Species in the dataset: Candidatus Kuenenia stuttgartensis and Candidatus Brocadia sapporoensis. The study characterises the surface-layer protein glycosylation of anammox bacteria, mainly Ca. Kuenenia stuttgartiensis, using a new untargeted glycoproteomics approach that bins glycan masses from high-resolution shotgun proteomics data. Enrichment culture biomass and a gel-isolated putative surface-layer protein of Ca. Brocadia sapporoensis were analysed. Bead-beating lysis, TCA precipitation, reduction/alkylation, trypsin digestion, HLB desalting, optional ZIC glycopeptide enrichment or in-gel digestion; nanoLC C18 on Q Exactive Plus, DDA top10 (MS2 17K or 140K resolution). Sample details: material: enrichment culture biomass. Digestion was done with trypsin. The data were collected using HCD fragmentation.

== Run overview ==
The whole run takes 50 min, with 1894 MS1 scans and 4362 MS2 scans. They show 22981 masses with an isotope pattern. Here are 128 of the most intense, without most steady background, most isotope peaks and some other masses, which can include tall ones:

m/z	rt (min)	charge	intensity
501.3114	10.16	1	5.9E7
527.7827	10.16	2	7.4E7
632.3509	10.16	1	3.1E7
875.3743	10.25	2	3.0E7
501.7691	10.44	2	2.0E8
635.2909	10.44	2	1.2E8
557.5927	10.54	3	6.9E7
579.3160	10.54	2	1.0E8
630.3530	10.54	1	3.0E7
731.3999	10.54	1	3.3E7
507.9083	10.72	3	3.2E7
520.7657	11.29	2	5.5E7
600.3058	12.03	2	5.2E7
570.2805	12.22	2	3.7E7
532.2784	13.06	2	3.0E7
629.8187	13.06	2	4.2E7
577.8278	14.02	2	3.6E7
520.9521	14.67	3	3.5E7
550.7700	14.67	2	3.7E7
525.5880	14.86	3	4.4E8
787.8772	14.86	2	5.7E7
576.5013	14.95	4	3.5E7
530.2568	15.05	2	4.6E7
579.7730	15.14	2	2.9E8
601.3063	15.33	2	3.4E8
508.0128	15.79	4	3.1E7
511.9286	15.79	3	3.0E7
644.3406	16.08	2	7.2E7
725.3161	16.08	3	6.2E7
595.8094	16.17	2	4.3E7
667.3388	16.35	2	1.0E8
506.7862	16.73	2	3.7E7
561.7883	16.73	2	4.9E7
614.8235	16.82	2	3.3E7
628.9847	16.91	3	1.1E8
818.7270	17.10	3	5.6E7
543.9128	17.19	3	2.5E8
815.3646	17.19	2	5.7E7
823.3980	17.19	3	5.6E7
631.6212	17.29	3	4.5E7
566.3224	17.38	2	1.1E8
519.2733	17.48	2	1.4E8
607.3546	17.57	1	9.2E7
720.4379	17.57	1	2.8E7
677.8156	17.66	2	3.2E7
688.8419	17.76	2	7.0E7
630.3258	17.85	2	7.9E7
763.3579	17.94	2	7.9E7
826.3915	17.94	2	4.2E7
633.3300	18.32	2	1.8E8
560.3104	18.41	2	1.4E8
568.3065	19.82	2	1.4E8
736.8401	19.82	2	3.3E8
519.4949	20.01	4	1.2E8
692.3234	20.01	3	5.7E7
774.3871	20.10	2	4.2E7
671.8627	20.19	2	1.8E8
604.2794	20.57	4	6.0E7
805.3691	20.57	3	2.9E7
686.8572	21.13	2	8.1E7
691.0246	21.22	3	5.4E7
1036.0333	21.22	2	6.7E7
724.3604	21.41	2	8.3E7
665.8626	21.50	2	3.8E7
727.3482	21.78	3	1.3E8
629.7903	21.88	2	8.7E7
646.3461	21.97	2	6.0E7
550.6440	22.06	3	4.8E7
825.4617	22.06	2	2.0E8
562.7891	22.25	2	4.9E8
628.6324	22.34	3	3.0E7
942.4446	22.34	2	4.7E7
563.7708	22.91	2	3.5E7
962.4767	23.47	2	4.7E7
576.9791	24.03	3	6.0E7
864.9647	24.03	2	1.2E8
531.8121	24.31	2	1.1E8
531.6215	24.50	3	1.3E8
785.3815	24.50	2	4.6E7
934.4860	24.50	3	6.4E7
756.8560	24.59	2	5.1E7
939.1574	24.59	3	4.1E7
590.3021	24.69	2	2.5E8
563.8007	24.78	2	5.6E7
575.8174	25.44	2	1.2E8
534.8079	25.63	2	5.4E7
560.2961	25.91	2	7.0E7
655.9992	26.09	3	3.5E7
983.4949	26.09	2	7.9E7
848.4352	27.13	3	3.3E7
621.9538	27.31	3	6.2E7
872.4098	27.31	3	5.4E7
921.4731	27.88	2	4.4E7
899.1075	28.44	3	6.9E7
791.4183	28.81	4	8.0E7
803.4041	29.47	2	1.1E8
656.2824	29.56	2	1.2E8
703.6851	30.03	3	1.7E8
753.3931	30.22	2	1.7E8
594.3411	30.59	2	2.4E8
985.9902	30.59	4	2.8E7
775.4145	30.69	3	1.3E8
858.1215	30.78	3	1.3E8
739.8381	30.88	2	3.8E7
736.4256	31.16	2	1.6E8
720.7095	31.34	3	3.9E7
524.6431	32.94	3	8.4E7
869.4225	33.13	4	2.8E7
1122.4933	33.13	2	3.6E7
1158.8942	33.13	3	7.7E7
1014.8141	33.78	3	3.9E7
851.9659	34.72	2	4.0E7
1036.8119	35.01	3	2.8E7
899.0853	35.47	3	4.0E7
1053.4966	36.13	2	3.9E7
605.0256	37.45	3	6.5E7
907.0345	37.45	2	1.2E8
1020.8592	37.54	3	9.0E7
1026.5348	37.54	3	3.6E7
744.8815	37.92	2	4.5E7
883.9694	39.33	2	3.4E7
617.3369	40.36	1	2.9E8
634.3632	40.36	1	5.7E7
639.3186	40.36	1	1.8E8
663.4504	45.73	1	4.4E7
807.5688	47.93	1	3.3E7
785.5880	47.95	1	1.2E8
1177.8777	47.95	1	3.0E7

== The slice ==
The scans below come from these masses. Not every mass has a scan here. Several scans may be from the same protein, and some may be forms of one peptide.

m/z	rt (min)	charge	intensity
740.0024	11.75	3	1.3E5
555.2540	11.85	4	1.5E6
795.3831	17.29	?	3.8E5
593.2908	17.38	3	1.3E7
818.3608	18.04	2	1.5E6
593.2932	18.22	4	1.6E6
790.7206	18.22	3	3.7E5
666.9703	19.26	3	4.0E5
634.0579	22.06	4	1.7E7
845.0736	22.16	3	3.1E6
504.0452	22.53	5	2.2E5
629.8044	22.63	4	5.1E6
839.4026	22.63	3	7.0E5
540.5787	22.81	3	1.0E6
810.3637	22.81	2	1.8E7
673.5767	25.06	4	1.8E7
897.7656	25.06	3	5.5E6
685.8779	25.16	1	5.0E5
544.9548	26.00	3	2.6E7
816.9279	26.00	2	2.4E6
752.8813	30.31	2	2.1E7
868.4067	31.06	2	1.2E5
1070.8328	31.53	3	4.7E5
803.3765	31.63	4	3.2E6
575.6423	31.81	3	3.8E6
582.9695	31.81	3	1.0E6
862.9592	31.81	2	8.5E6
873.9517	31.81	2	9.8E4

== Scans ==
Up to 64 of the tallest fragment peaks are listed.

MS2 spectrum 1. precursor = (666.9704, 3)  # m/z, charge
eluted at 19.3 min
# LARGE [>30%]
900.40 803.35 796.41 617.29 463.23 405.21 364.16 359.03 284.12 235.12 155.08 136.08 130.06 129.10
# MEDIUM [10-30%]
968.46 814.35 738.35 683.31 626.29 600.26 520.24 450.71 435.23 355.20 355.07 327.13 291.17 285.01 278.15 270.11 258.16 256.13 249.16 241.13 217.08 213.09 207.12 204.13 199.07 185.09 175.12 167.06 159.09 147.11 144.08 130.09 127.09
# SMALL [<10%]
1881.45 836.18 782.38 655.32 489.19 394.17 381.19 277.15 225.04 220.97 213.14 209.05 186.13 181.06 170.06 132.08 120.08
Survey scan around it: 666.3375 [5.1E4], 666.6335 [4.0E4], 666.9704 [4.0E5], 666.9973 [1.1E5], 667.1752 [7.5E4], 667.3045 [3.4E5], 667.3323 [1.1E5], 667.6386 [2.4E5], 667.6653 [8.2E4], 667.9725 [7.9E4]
Annotation: 147.11: y(1) +K; 204.13: y(2) +G; 291.17: y(3) +S; 405.21: y(4) +N; 520.24: y(5) +D; 617.29: y(6) +P; 803.35: y(8) +GE; 900.40: y(9) +P; 450.71: y(9)++; 968.46: b(8); 129.10: y(1)-H2O; 130.09: y(1)-NH3; 600.26: y(6)-NH3; 258.16: a(2); 284.12: internal PGE; 327.13: internal PDN; 364.16: internal PHE; 463.23: internal VPHE; 626.29: internal PHEVY; 683.31: internal PHEVYG; 136.08: Y immonium; 159.09: W immonium
Suggested sequence: WVPHEVYGMPGEPDNSGK (prob. 99%)
From: Hydrazine dehydrogenase (kustc0694, Q1PW30, Kuenenia stuttgartiensis)

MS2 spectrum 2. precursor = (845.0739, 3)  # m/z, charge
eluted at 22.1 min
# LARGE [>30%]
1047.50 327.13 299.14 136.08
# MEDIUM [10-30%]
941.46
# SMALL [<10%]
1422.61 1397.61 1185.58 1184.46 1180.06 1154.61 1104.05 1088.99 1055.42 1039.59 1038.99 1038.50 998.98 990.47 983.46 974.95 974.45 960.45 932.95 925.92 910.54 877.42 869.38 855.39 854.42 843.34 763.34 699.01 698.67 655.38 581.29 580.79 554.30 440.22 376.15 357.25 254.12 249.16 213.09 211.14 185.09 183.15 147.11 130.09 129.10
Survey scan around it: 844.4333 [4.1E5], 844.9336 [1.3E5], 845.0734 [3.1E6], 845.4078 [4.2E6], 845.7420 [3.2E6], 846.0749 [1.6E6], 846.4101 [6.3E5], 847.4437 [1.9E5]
Annotation: 147.11: y(1) +K; 357.25: y(3) +PI; 655.38: y(6) +PSN; 910.54: y(8) +VR; 1039.59: y(9) +E; 1154.61: y(10) +D; 941.46: y(15)++; 998.98: y(16)++ +D; 1047.50: y(17)++ +P; 698.67: y(17)+++; 1104.05: y(18)++ +I; 1185.58: y(19)++ +Y; 327.13: b(2) +YY; 440.22: b(3) +I; 1088.99: b(17)++; 129.10: y(1)-H2O; 130.09: y(1)-NH3; 932.95: y(15)-NH3++; 990.47: y(16)-NH3++; 1038.50: y(17)-H2O++; 1038.99: y(17)-NH3++; 299.14: a(2); 183.15: internal IP-CO; 185.09: internal PS; 211.14: internal IP; 213.09: internal PD; 376.15: internal PDY; 136.08: Y immonium; 699.01: y(17)+++ isotope
Suggested sequence: YYIPDYMYNRDEVRPSNPIK (prob. 99%)
From: Hydrazine dehydrogenase (kustc0694, Q1PW30, Kuenenia stuttgartiensis)

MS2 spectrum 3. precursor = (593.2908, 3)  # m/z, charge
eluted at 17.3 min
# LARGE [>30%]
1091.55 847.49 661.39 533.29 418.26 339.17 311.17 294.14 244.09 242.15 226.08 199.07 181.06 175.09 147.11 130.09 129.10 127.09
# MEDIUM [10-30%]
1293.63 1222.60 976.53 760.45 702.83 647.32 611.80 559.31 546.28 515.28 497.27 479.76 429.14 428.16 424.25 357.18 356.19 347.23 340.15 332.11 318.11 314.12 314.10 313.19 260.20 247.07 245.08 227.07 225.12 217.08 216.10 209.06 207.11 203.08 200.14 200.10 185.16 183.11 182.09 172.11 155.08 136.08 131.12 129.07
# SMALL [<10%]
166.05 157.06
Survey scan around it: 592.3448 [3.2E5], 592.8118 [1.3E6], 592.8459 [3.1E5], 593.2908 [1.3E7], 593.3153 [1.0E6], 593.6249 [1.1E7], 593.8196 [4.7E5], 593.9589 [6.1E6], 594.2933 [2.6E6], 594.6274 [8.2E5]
Annotation: 147.11: y(1) +K; 260.20: y(2) +L; 347.23: y(3) +S; 418.26: y(4) +A; 533.29: y(5) +D; 661.39: y(6) +K; 760.45: y(7) +V; 847.49: y(8) +S; 424.25: y(8)++; 976.53: y(9) +E; 1091.55: y(10) +D; 546.28: y(10)++; 1222.60: y(11) +M; 611.80: y(11)++; 1293.63: y(12) +A; 647.32: y(12)++; 244.09: b(2) +EN; 357.18: b(3) +L; 129.10: y(1)-H2O; 130.09: y(1)-NH3; 515.28: y(5)-H2O; 479.76: y(9)-H2O++; 702.83: y(13)-NH3++; 226.08: b(2)-H2O; 227.07: b(2)-NH3; 339.17: b(3)-H2O; 340.15: b(3)-NH3; 216.10: a(2); 172.11: internal QA-CO; 175.09: internal AM-CO; 199.07: internal ES-H2O; 200.10: internal QA; 203.08: internal AM; 217.08: internal ES; 242.15: internal LQ; 245.08: internal DE; 247.07: internal MD; 313.19: internal LQA; 314.10: internal DES-H2O; 318.11: internal AMD; 332.11: internal DES; 356.19: internal NLQ
Suggested sequence: ENLQAMDESVKDASLK (prob. 99%)
From: Hydrazine dehydrogenase (kustc0694, Q1PW30, Kuenenia stuttgartiensis)

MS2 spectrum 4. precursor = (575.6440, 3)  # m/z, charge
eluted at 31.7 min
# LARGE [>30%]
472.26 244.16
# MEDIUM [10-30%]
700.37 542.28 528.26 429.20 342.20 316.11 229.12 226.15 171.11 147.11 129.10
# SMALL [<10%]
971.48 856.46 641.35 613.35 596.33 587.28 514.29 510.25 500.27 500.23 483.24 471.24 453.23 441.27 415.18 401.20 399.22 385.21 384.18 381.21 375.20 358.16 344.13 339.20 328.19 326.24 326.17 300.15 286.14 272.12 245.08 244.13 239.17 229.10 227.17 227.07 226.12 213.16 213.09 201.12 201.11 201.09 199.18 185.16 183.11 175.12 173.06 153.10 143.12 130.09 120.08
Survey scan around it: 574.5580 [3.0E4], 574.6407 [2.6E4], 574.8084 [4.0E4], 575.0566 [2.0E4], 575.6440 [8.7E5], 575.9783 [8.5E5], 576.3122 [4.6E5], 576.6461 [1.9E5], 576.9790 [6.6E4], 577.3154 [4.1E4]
Annotation: 147.11: y(1) +K; 244.16: y(2) +P; 375.20: y(3) +M; 472.26: y(4) +P; 587.28: y(5) +D; 700.37: y(6) +L; 856.46: y(8) +GV; 971.48: y(9) +D; 171.11: b(2) +VA; 300.15: b(3) +E; 415.18: b(4) +D; 528.26: b(5) +L; 641.35: b(6) +L; 129.10: y(1)-H2O; 130.09: y(1)-NH3; 226.15: y(2)-H2O; 153.10: b(2)-H2O; 510.25: b(5)-H2O; 143.12: a(2); 500.27: a(5); 613.35: a(6); 173.06: internal DG; 185.16: internal VL-CO; 199.18: internal LL-CO; 201.09: internal AE; 201.11: internal PM-CO; 201.12: internal DL-CO; 213.09: internal DP; 213.16: internal VL; 227.07: internal ED-H2O; 227.17: internal LL; 229.10: internal PM; 229.12: internal DL; 245.08: internal ED; 272.12: internal DGV; 286.14: internal IDG; 316.11: internal AED; 326.17: internal LDP; 328.19: internal VLD; 342.20: internal DLL; 344.13: internal DPM; 358.16: internal EDL; 385.21: internal IDGV; 399.22: internal LIDG; 429.20: internal AEDL; 471.24: internal EDLL
Suggested sequence: VAEDLLIDGVLDPMPK (prob. 99%)
From: Hydrazine dehydrogenase (kustc0694, Q1PW30, Kuenenia stuttgartiensis)

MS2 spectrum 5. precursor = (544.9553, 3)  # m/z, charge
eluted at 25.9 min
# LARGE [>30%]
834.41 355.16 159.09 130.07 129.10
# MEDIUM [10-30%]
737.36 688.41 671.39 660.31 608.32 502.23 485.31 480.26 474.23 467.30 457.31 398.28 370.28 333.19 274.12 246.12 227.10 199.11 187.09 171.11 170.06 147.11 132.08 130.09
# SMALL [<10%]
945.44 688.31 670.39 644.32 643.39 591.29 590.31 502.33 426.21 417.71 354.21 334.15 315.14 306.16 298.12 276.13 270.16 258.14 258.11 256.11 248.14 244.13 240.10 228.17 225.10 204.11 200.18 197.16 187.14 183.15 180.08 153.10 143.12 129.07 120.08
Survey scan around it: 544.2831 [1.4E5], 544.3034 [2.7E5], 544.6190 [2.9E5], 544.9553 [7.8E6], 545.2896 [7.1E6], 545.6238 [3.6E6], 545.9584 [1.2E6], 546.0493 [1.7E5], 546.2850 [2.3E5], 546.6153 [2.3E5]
Annotation: 147.11: y(1) +K; 333.19: y(2) +W; 480.26: y(3) +F; 608.32: y(4) +Q; 737.36: y(5) +E; 834.41: y(6) +P; 417.71: y(6)++; 228.17: b(2) +KV; 398.28: b(4) +GI; 485.31: b(5) +S; 671.39: b(6) +W; 129.10: y(1)-H2O; 130.09: y(1)-NH3; 590.31: y(4)-H2O; 591.29: y(4)-NH3; 945.44: y(7)-NH3; 467.30: b(5)-H2O; 200.18: a(2); 370.28: a(4); 457.31: a(5); 643.39: a(6); 258.14: internal GIS; 355.16: internal QPE; 502.23: internal PEQF; 688.31: internal PEQFW; 120.08: F immonium; 159.09: W immonium
Suggested sequence: KVGISWQPEQFWK (prob. 99%)
From: Hydrazine dehydrogenase (kustc0694, Q1PW30, Kuenenia stuttgartiensis)

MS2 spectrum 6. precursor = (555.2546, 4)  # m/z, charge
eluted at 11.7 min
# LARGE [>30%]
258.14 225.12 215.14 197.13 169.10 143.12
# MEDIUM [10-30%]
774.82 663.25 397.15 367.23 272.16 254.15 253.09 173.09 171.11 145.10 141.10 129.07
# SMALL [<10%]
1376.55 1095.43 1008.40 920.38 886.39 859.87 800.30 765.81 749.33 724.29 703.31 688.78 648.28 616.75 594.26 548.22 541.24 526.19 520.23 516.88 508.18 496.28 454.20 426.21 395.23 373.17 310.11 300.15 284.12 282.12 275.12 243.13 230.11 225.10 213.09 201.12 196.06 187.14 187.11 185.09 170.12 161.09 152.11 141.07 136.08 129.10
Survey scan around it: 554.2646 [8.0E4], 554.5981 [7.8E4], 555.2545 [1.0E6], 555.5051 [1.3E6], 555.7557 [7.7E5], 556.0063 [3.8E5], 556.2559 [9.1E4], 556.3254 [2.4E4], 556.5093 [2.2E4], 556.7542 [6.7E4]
Annotation: 161.09: y(2) +AA; 258.14: y(3) +P; 373.17: y(4) +D; 920.38: y(9); 243.13: b(2) +EL; 300.15: b(3) +G; 275.12: y(6)-H2O++; 225.12: b(2)-H2O; 395.23: b(4)-H2O; 496.28: b(5)-H2O; 215.14: a(2); 272.16: a(3); 230.11: internal TAG; 282.12: internal GSH; 284.12: internal DPA; 310.11: internal GHD; 397.15: internal SGHD
Suggested sequence: ELGITAGSHSAHHHESGHDPAA (prob. 90%)
From: Hydrazine dehydrogenase (kustc0694, Q1PW30, Kuenenia stuttgartiensis)

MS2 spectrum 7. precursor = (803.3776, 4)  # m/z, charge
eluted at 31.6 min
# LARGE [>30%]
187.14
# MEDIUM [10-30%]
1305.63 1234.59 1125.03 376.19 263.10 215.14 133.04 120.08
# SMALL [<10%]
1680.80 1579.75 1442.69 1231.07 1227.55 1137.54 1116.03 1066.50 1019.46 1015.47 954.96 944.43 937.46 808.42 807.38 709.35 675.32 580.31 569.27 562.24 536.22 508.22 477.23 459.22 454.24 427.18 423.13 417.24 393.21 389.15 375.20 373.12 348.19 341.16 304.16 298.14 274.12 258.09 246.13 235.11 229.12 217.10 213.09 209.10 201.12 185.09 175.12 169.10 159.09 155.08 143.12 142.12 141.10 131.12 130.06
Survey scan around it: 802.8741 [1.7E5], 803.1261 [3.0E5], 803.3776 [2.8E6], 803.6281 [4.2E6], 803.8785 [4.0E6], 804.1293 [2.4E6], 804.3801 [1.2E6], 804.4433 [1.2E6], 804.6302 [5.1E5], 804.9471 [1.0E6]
Annotation: 175.12: y(1) +R; 304.16: y(2) +E; 417.24: y(3) +I; 580.31: y(4) +Y; 709.35: y(5) +E; 808.42: y(6) +V; 937.46: y(7) +E; 1066.50: y(8) +E; 1137.54: y(9) +A; 569.27: y(9)++; 1234.59: y(10) +P; 1305.63: y(11) +A; 1442.69: y(12) +H; 1579.75: y(13) +H; 1680.80: y(14) +T; 954.96: y(16)++ +LD; 1125.03: y(19)++ +PGW; 1231.07: y(21)++ +PD; 215.14: b(2) +TI; 477.23: b(4) +FD; 1116.03: y(19)-H2O++; 459.22: b(4)-H2O; 187.14: a(2); 141.10: internal AP-CO; 155.08: internal PG; 169.10: internal AP; 185.09: internal PD-CO; 201.12: internal DL-CO; 209.10: internal HA; 213.09: internal PD; 229.12: internal DL; 235.11: internal FD-CO; 246.13: internal LC[+57.0215]-CO; 258.09: internal C[+57.0215]P; 263.10: internal FD; 274.12: internal LC[+57.0215]; 298.14: internal PAE; 341.16: internal PGW; 373.12: internal C[+57.0215]PD; 376.19: internal IFD; 389.15: internal DLC[+57.0215]; 427.18: internal PAEE; 454.24: internal PGWL; 536.22: internal FDLC[+57.0215]; 120.08: F immonium; 133.04: C(cam) immonium; 159.09: W immonium
Suggested sequence: TIFDLC[+57.0215]PDPGWLDTHHAPAEEVEYIER (prob. 99%)
From: Hydrazine dehydrogenase (kustc0694, Q1PW30, Kuenenia stuttgartiensis)

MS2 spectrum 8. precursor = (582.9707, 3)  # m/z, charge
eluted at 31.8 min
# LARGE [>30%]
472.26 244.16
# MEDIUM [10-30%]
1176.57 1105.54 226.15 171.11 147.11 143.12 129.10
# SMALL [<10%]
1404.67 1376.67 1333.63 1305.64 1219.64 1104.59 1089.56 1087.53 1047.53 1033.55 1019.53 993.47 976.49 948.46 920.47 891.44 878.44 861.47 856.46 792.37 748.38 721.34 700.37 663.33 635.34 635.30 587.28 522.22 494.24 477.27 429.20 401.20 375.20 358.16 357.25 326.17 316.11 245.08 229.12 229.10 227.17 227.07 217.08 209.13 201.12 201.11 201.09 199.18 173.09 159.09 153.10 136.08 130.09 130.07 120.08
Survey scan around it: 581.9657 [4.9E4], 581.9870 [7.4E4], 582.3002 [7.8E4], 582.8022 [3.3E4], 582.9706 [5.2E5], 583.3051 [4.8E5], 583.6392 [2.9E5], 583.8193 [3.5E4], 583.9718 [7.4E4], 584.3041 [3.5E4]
Against scan 4, this peptide measures about 21.98 Da heavier. The peaks in common include scan 4's b(2), y(1), y(2), y(3), y(4), y(5), y(6) and y(8). Shifted by that mass: scan 4's b(6) to 663.33.
Annotation: 147.11: y(1) +K; 244.16: y(2) +P; 375.20: y(3) +M; 472.26: y(4) +P; 587.28: y(5) +D; 700.37: y(6) +L; 856.46: y(8) +GV; 171.11: b(2) +VA; 663.33: b(6); 891.44: b(8) +ID; 948.46: b(9) +G; 1047.53: b(10) +V; 129.10: y(1)-H2O; 130.09: y(1)-NH3; 226.15: y(2)-H2O; 153.10: b(2)-H2O; 143.12: a(2); 635.34: a(6); 920.47: a(9); 1019.53: a(10); 199.18: internal LL-CO; 201.11: internal PM-CO; 201.12: internal DL-CO; 227.17: internal LL; 229.10: internal PM; 229.12: internal DL; 326.17: internal LDP
Suggested sequence: VAEDLLIDGVLDPMPK and a sodium ion in place of a proton (+21.982 Da), position not fixed by the fragments (prob. 90%)
From: Hydrazine dehydrogenase (kustc0694, Q1PW30, Kuenenia stuttgartiensis)

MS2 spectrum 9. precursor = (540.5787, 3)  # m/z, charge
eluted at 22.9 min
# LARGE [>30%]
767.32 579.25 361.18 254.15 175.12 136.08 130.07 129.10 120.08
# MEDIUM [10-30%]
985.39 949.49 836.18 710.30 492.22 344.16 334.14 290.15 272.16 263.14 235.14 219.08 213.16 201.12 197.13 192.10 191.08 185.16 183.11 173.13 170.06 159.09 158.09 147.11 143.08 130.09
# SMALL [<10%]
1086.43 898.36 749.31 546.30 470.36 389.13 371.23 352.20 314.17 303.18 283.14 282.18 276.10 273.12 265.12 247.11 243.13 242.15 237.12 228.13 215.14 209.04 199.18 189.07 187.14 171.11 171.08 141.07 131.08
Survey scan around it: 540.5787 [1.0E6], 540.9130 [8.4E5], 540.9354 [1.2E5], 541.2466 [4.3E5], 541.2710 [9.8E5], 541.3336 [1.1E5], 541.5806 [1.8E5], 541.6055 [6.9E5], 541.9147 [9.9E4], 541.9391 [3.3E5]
Annotation: 175.12: y(1) +R; 290.15: y(2) +D; 361.18: y(3) +A; 492.22: y(4) +M; 579.25: y(5) +S; 710.30: y(6) +M; 767.32: y(7) +G; 898.36: y(8) +M; 985.39: y(9) +S; 1086.43: y(10) +T; 272.16: b(3) +ASI; 371.23: b(4) +V; 158.09: y(1)-NH3; 273.12: y(2)-NH3; 344.16: y(3)-NH3; 749.31: y(7)-H2O; 141.07: b(2)-H2O; 254.15: b(3)-H2O; 131.08: a(2); 173.13: internal SI-CO; 183.11: internal SI-H2O; 185.16: internal IV-CO; 189.07: internal MG; 191.08: internal SM-CO; 201.12: internal SI; 213.16: internal IV; 219.08: internal SM; 235.14: internal VY-CO; 237.12: internal YT-CO; 247.11: internal YT-H2O; 263.14: internal VY; 265.12: internal YT; 276.10: internal SMG; 136.08: Y immonium
Suggested sequence: ASIVYTSMGMSMADR (prob. 99%)
From: Hydrazine dehydrogenase (kustc0694, Q1PW30, Kuenenia stuttgartiensis)

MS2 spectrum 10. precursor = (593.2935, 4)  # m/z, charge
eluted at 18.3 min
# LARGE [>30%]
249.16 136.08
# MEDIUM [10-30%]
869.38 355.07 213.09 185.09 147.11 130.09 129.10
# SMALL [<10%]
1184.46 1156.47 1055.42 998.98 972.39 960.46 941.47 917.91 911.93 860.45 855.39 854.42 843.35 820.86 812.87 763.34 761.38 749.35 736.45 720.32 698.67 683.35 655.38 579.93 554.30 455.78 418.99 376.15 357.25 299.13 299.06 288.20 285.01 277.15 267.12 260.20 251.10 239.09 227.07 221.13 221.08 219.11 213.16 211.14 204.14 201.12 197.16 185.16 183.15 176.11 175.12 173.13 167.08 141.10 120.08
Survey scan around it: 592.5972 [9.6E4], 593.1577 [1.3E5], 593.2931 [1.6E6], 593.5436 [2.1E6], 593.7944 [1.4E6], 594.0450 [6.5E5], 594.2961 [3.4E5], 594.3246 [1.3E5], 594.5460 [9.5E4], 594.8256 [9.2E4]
Against scan 2, this peptide measures about 163.05 Da lighter. The peaks in common include that scan's y(1), y(3), y(6), y(15)++, y(16)++ and y(17)+++. Shifted by that mass: scan 2's b(3) to 277.15 (b(2) here).
Annotation: 147.11: y(1) +K; 260.20: y(2) +I; 357.25: y(3) +P; 655.38: y(6) +PSN; 455.78: y(8)++ +VR; 941.47: y(15)++; 998.98: y(16)++ +D; 698.67: y(17)+++ +P; 277.15: b(2) +YI; 129.10: y(1)-H2O; 130.09: y(1)-NH3; 249.16: a(2); 167.08: internal PS-H2O; 183.15: internal IP-CO; 185.09: internal PS; 211.14: internal IP; 213.09: internal PD; 299.13: internal PSN; 376.15: internal PDY; 136.08: Y immonium
Suggested sequence: YIPDYMYNRDEVRPSNPIK (prob. 90%)
From: Hydrazine dehydrogenase (kustc0694, Q1PW30, Kuenenia stuttgartiensis)

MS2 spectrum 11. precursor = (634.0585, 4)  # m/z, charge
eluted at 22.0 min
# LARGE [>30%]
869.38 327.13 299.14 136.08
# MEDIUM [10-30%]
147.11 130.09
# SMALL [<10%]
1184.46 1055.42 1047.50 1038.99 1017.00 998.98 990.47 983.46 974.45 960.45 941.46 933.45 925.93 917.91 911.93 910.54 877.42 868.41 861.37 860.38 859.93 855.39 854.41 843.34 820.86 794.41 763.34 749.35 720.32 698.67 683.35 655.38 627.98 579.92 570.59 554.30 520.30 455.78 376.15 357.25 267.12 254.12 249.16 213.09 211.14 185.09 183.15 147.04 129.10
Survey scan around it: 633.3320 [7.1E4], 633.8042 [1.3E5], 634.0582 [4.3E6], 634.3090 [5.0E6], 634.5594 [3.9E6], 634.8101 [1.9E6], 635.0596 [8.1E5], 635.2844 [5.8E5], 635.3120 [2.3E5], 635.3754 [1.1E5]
Same neutral mass as scan 2, at another charge and at about the same time. The peaks in common include scan 2's y(1), y(3), y(6), y(8), y(15)++, y(16)++, y(17)++ and y(17)+++.
Annotation: 147.11: y(1) +K; 357.25: y(3) +PI; 655.38: y(6) +PSN; 910.54: y(8) +VR; 455.78: y(8)++; 520.30: y(9)++ +E; 794.41: y(13)++; 859.93: y(14)++ +M; 941.46: y(15)++ +Y; 627.98: y(15)+++; 998.98: y(16)++ +D; 1047.50: y(17)++ +P; 698.67: y(17)+++; 327.13: b(2) +YY; 129.10: y(1)-H2O; 130.09: y(1)-NH3; 990.47: y(16)-NH3++; 1038.99: y(17)-NH3++; 299.14: a(2); 183.15: internal IP-CO; 185.09: internal PS; 211.14: internal IP; 213.09: internal PD; 376.15: internal PDY; 136.08: Y immonium
Suggested sequence: YYIPDYMYNRDEVRPSNPIK (prob. 99%)
From: Hydrazine dehydrogenase (kustc0694, Q1PW30, Kuenenia stuttgartiensis)

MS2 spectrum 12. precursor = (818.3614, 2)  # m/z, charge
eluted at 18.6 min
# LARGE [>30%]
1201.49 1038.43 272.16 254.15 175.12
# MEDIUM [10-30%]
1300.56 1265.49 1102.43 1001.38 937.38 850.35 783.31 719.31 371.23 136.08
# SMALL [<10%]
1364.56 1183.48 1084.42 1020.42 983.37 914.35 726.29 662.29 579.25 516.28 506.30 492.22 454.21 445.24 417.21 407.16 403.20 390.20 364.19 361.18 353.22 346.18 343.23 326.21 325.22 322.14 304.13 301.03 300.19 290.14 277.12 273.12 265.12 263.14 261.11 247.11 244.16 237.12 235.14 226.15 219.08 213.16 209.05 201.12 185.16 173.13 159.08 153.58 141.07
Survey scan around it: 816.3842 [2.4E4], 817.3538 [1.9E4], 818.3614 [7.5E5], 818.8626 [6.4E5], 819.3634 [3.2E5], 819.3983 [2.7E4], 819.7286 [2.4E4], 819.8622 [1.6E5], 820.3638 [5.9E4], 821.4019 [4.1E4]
Relative to scan 9, this peptide measures about 15.99 Da heavier. Shared peaks include scan 9's b(3), b(4), y(1), y(2), y(3), y(4) and y(5). Shifted by that mass: scan 9's y(6) to 726.29, y(7) to 783.31, y(8) to 914.35, y(9) to 1001.38, y(10) to 1102.43.
Annotation: 175.12: y(1) +R; 290.14: y(2) +D; 361.18: y(3) +A; 492.22: y(4) +M; 579.25: y(5) +S; 726.29: y(6) +M[+15.9949]; 783.31: y(7) +G; 914.35: y(8) +M; 1001.38: y(9) +S; 1102.43: y(10) +T; 1265.49: y(11) +Y; 1364.56: y(12) +V; 159.08: b(2) +AS; 272.16: b(3) +I; 371.23: b(4) +V; 273.12: y(2)-NH3; 662.29: y(6)-CH4SO; 719.31: y(7)-CH4SO; 850.35: y(8)-CH4SO; 937.38: y(9)-CH4SO; 983.37: y(9)-H2O; 1038.43: y(10)-CH4SO; 1084.42: y(10)-H2O; 1201.49: y(11)-CH4SO; 1300.56: y(12)-CH4SO; 141.07: b(2)-H2O; 254.15: b(3)-H2O; 353.22: b(4)-H2O; 516.28: b(5)-H2O; 244.16: a(3); 343.23: a(4); 173.13: internal SI-CO; 185.16: internal IV-CO; 201.12: internal SI; 213.16: internal IV; 219.08: internal SM; 235.14: internal VY-CO; 237.12: internal YT-CO; 247.11: internal YT-H2O; 263.14: internal VY; 265.12: internal YT; 300.19: internal SIV; 346.18: internal VYT-H2O; 364.19: internal VYT; 136.08: Y immonium
Suggested sequence: ASIVYTSMGM[+15.9949]SMADR (prob. 99%)
From: Hydrazine dehydrogenase (kustc0694, Q1PW30, Kuenenia stuttgartiensis)

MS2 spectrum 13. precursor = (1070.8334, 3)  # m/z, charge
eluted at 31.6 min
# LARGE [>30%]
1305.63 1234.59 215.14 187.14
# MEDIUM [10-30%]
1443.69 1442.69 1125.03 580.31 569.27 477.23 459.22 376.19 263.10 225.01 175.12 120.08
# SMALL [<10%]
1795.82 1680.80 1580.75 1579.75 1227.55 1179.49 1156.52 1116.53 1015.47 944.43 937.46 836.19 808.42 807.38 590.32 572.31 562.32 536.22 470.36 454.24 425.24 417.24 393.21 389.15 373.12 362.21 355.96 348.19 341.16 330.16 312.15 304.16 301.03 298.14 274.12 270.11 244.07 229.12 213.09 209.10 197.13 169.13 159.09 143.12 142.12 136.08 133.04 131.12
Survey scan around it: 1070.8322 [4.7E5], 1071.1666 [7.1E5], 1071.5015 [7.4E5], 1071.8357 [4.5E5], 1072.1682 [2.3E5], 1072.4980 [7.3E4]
The same neutral mass as scan 7, in a different charge state and at about the same time. Shared peaks include scan 7's y(7), y(9)++, y(10), y(11), y(12), y(13), y(14) and y(19)++.
Annotation: 175.12: y(1) +R; 304.16: y(2) +E; 417.24: y(3) +I; 580.31: y(4) +Y; 808.42: y(6) +VE; 937.46: y(7) +E; 569.27: y(9)++ +AE; 1234.59: y(10) +P; 1305.63: y(11) +A; 1442.69: y(12) +H; 1579.75: y(13) +H; 1680.80: y(14) +T; 1795.82: y(15) +D; 1125.03: y(19)++; 215.14: b(2) +TI; 362.21: b(3) +F; 477.23: b(4) +D; 590.32: b(5) +L; 1116.53: y(19)-NH3++; 197.13: b(2)-H2O; 459.22: b(4)-H2O; 572.31: b(5)-H2O; 187.14: a(2); 562.32: a(5); 209.10: internal HA; 213.09: internal PD; 229.12: internal DL; 263.10: internal FD; 270.11: internal DPG; 274.12: internal LC[+57.0215]; 298.14: internal PAE; 312.15: internal LDT-H2O; 330.16: internal LDT; 341.16: internal PGW; 373.12: internal C[+57.0215]PD; 376.19: internal IFD; 389.15: internal DLC[+57.0215]; 454.24: internal PGWL; 536.22: internal FDLC[+57.0215]; 120.08: F immonium; 133.04: C(cam) immonium; 136.08: Y immonium; 159.09: W immonium; 1443.69: y(12) isotope; 1580.75: y(13) isotope
Suggested sequence: TIFDLC[+57.0215]PDPGWLDTHHAPAEEVEYIER (prob. 99%)
From: Hydrazine dehydrogenase (kustc0694, Q1PW30, Kuenenia stuttgartiensis)

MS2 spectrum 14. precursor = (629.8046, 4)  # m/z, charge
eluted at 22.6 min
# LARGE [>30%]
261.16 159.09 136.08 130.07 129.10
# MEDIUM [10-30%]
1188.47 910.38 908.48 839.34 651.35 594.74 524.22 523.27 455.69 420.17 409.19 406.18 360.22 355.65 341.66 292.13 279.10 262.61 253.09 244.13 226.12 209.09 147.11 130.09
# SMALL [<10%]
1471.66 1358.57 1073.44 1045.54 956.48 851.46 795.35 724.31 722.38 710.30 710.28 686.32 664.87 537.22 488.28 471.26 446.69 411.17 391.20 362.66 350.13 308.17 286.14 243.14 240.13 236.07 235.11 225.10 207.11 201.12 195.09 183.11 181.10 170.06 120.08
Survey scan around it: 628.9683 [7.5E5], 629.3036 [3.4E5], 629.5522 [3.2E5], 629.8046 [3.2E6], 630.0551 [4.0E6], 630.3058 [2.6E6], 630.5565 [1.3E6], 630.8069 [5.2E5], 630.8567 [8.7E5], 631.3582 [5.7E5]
Annotation: 147.11: y(1) +K; 261.16: y(2) +N; 360.22: y(3) +V; 488.28: y(4) +Q; 651.35: y(5) +Y; 851.46: y(7) +TV; 908.48: y(8) +G; 1045.54: y(9) +H; 523.27: y(9)++; 664.87: y(12)++ +IGL; 722.38: y(13)++ +D; 253.09: b(2) +DH; 409.19: b(3) +R; 524.22: b(4) +D; 262.61: b(4)++; 710.30: b(5) +W; 355.65: b(5)++; 839.34: b(6) +E; 420.17: b(6)++; 910.38: b(7) +A; 455.69: b(7)++; 1073.44: b(8) +Y; 537.22: b(8)++; 1188.47: b(9) +D; 594.74: b(9)++; 1358.57: b(11) +IG; 1471.66: b(12) +L; 129.10: y(1)-H2O; 130.09: y(1)-NH3; 243.14: y(2)-H2O; 244.13: y(2)-NH3; 471.26: y(4)-NH3; 411.17: b(6)-H2O++; 446.69: b(7)-H2O++; 225.10: a(2); 183.11: internal TV-H2O; 195.09: internal HG; 201.12: internal TV; 207.11: internal AY-CO; 235.11: internal AY; 279.10: internal YD; 286.14: internal DIG; 292.13: internal YQ; 308.17: internal GLH; 350.13: internal AYD; 391.20: internal VYQ; 136.08: Y immonium; 159.09: W immonium
Suggested sequence: DHRDWEAYDIGLHGTVYQVNK (prob. 99%)
From: Hydrazine dehydrogenase (kustc0694, Q1PW30, Kuenenia stuttgartiensis)

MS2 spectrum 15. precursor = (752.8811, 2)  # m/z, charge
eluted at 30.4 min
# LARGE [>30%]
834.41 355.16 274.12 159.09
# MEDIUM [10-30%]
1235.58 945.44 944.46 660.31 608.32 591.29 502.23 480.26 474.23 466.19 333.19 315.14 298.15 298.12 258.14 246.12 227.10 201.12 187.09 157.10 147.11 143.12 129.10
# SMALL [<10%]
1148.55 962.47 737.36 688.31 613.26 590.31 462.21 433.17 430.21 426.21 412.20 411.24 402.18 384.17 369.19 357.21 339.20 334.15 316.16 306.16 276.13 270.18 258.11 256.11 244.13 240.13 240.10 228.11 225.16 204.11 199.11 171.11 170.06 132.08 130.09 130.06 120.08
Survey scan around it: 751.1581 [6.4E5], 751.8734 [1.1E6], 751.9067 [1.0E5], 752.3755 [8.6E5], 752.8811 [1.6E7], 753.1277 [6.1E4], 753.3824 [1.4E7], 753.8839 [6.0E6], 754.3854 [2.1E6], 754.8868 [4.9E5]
Against scan 5, the neutral mass is about 128.10 Da lighter. Recurring here: that scan's y(1), y(2), y(3), y(4), y(5) and y(6). Shifted by that mass: scan 5's b(4) to 270.18 (b(3) here), b(5) to 357.21 (b(4) here).
Annotation: 147.11: y(1) +K; 333.19: y(2) +W; 480.26: y(3) +F; 608.32: y(4) +Q; 737.36: y(5) +E; 834.41: y(6) +P; 962.47: y(7) +Q; 1148.55: y(8) +W; 1235.58: y(9) +S; 157.10: b(2) +VG; 270.18: b(3) +I; 357.21: b(4) +S; 130.09: y(1)-NH3; 316.16: y(2)-NH3; 590.31: y(4)-H2O; 591.29: y(4)-NH3; 944.46: y(7)-H2O; 945.44: y(7)-NH3; 339.20: b(4)-H2O; 129.10: a(2); 143.12: internal GI-CO; 171.11: internal GI; 199.11: internal PE-CO; 201.12: internal IS; 227.10: internal PE; 240.10: internal EQ-H2O; 240.13: internal GIS-H2O; 246.12: internal SW-CO; 256.11: internal SW-H2O; 258.11: internal EQ; 258.14: internal GIS; 274.12: internal SW; 276.13: internal QF; 306.16: internal FW-CO; 315.14: internal WQ; 334.15: internal FW; 355.16: internal QPE; 384.17: internal SWQ-H2O; 402.18: internal SWQ; 412.20: internal WQP; 462.21: internal QFW; 502.23: internal PEQF; 688.31: internal PEQFW; 120.08: F immonium; 159.09: W immonium
Suggested sequence: VGISWQPEQFWK (prob. 99%)
From: Hydrazine dehydrogenase (kustc0694, Q1PW30, Kuenenia stuttgartiensis)

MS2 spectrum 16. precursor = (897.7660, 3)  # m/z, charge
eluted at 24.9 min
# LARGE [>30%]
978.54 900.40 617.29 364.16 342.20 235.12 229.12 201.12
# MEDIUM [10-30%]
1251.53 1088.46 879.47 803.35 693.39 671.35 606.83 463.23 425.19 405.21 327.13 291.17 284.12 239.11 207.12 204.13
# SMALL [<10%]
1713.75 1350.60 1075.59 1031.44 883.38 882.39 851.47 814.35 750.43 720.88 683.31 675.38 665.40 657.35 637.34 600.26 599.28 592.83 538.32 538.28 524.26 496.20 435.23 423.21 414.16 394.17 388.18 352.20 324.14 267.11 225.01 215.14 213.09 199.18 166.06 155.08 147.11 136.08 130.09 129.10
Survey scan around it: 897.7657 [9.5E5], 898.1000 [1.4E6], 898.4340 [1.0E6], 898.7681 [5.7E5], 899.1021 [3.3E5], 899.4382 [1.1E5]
Relative to scan 1, this peptide measures about 692.39 Da heavier. The peaks in common include scan 1's y(1), y(2), y(3), y(4), y(6), y(8) and y(9).
Annotation: 147.11: y(1) +K; 204.13: y(2) +G; 291.17: y(3) +S; 405.21: y(4) +N; 617.29: y(6) +PD; 803.35: y(8) +GE; 900.40: y(9) +P; 1031.44: y(10) +M; 1088.46: y(11) +G; 1251.53: y(12) +Y; 1350.60: y(13) +V; 1713.75: y(16) +PHE; 229.12: b(2) +VE; 342.20: b(3) +I; 693.39: b(6) +ITH; 879.47: b(7) +W; 978.54: b(8) +V; 1075.59: b(9) +P; 606.83: b(10)++ +H; 671.35: b(11)++ +E; 720.88: b(12)++ +V; 129.10: y(1)-H2O; 130.09: y(1)-NH3; 388.18: y(4)-NH3; 599.28: y(6)-H2O; 600.26: y(6)-NH3; 882.39: y(9)-H2O; 883.38: y(9)-NH3; 538.32: b(5)-H2O; 675.38: b(6)-H2O; 201.12: a(2); 665.40: a(6); 851.47: a(7); 155.08: internal PG; 207.12: internal PH-CO; 213.09: internal PD; 215.14: internal IT; 235.12: internal PH; 239.11: internal TH; 267.11: internal HE; 284.12: internal PGE; 324.14: internal HW; 327.13: internal PDN; 352.20: internal ITH; 364.16: internal PHE; 414.16: internal PDNS; 423.21: internal HWV; 425.19: internal THW; 463.23: internal VPHE; 496.20: internal PGEPD; 524.26: internal THWV; 538.28: internal ITHW; 683.31: internal PHEVYG; 136.08: Y immonium
Suggested sequence: VEIITHWVPHEVYGMPGEPDNSGK (prob. 99%)
From: Hydrazine dehydrogenase (kustc0694, Q1PW30, Kuenenia stuttgartiensis)

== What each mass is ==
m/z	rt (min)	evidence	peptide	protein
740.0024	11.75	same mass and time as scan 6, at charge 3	ELGITAGSHSAHHHESGHDPAA	kustc0694
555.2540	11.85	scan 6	ELGITAGSHSAHHHESGHDPAA	kustc0694
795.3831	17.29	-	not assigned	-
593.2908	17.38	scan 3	ENLQAMDESVKDASLK	kustc0694
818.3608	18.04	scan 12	ASIVYTSMGM[+15.9949]SMADR	kustc0694
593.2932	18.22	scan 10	YIPDYMYNRDEVRPSNPIK	kustc0694
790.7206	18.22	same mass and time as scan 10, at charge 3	YIPDYMYNRDEVRPSNPIK	kustc0694
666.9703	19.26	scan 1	WVPHEVYGMPGEPDNSGK	kustc0694
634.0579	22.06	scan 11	YYIPDYMYNRDEVRPSNPIK	kustc0694
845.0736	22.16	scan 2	YYIPDYMYNRDEVRPSNPIK	kustc0694
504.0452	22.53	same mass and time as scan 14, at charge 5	DHRDWEAYDIGLHGTVYQVNK	kustc0694
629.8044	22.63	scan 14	DHRDWEAYDIGLHGTVYQVNK	kustc0694
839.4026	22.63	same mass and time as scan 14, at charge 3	DHRDWEAYDIGLHGTVYQVNK	kustc0694
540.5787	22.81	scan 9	ASIVYTSMGMSMADR	kustc0694
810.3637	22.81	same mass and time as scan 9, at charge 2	ASIVYTSMGMSMADR	kustc0694
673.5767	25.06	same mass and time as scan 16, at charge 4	VEIITHWVPHEVYGMPGEPDNSGK	kustc0694
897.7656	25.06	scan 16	VEIITHWVPHEVYGMPGEPDNSGK	kustc0694
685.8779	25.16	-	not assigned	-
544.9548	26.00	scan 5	KVGISWQPEQFWK	kustc0694
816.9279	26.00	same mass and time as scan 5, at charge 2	KVGISWQPEQFWK	kustc0694
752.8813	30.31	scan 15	VGISWQPEQFWK	kustc0694
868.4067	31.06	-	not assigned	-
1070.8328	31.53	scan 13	TIFDLC[+57.0215]PDPGWLDTHHAPAEEVEYIER	kustc0694
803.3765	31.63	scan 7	TIFDLC[+57.0215]PDPGWLDTHHAPAEEVEYIER	kustc0694
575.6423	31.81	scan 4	VAEDLLIDGVLDPMPK	kustc0694
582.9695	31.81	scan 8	VAEDLLIDGVLDPMPK, carrying a sodium ion in place of a proton (+21.982 Da) at an undetermined site	kustc0694
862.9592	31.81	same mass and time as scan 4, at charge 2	VAEDLLIDGVLDPMPK	kustc0694
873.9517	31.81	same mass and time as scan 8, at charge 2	VAEDLLIDGVLDPMPK and a sodium ion in place of a proton (+21.982 Da), position not fixed by the fragments	kustc0694

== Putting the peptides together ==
- Scans 1, 2, 3, 4, 5, 6, 7, 8, 9, 10, 11, 12, 13, 14, 15 and 16: 12 peptides of Hydrazine dehydrogenase (kustc0694, Q1PW30, Kuenenia stuttgartiensis). These scans cover residues 33-56, 94-113, 255-275, 312-326, 353-368, 375-390, 492-504, 525-551 and 555-576 of its 582 residues.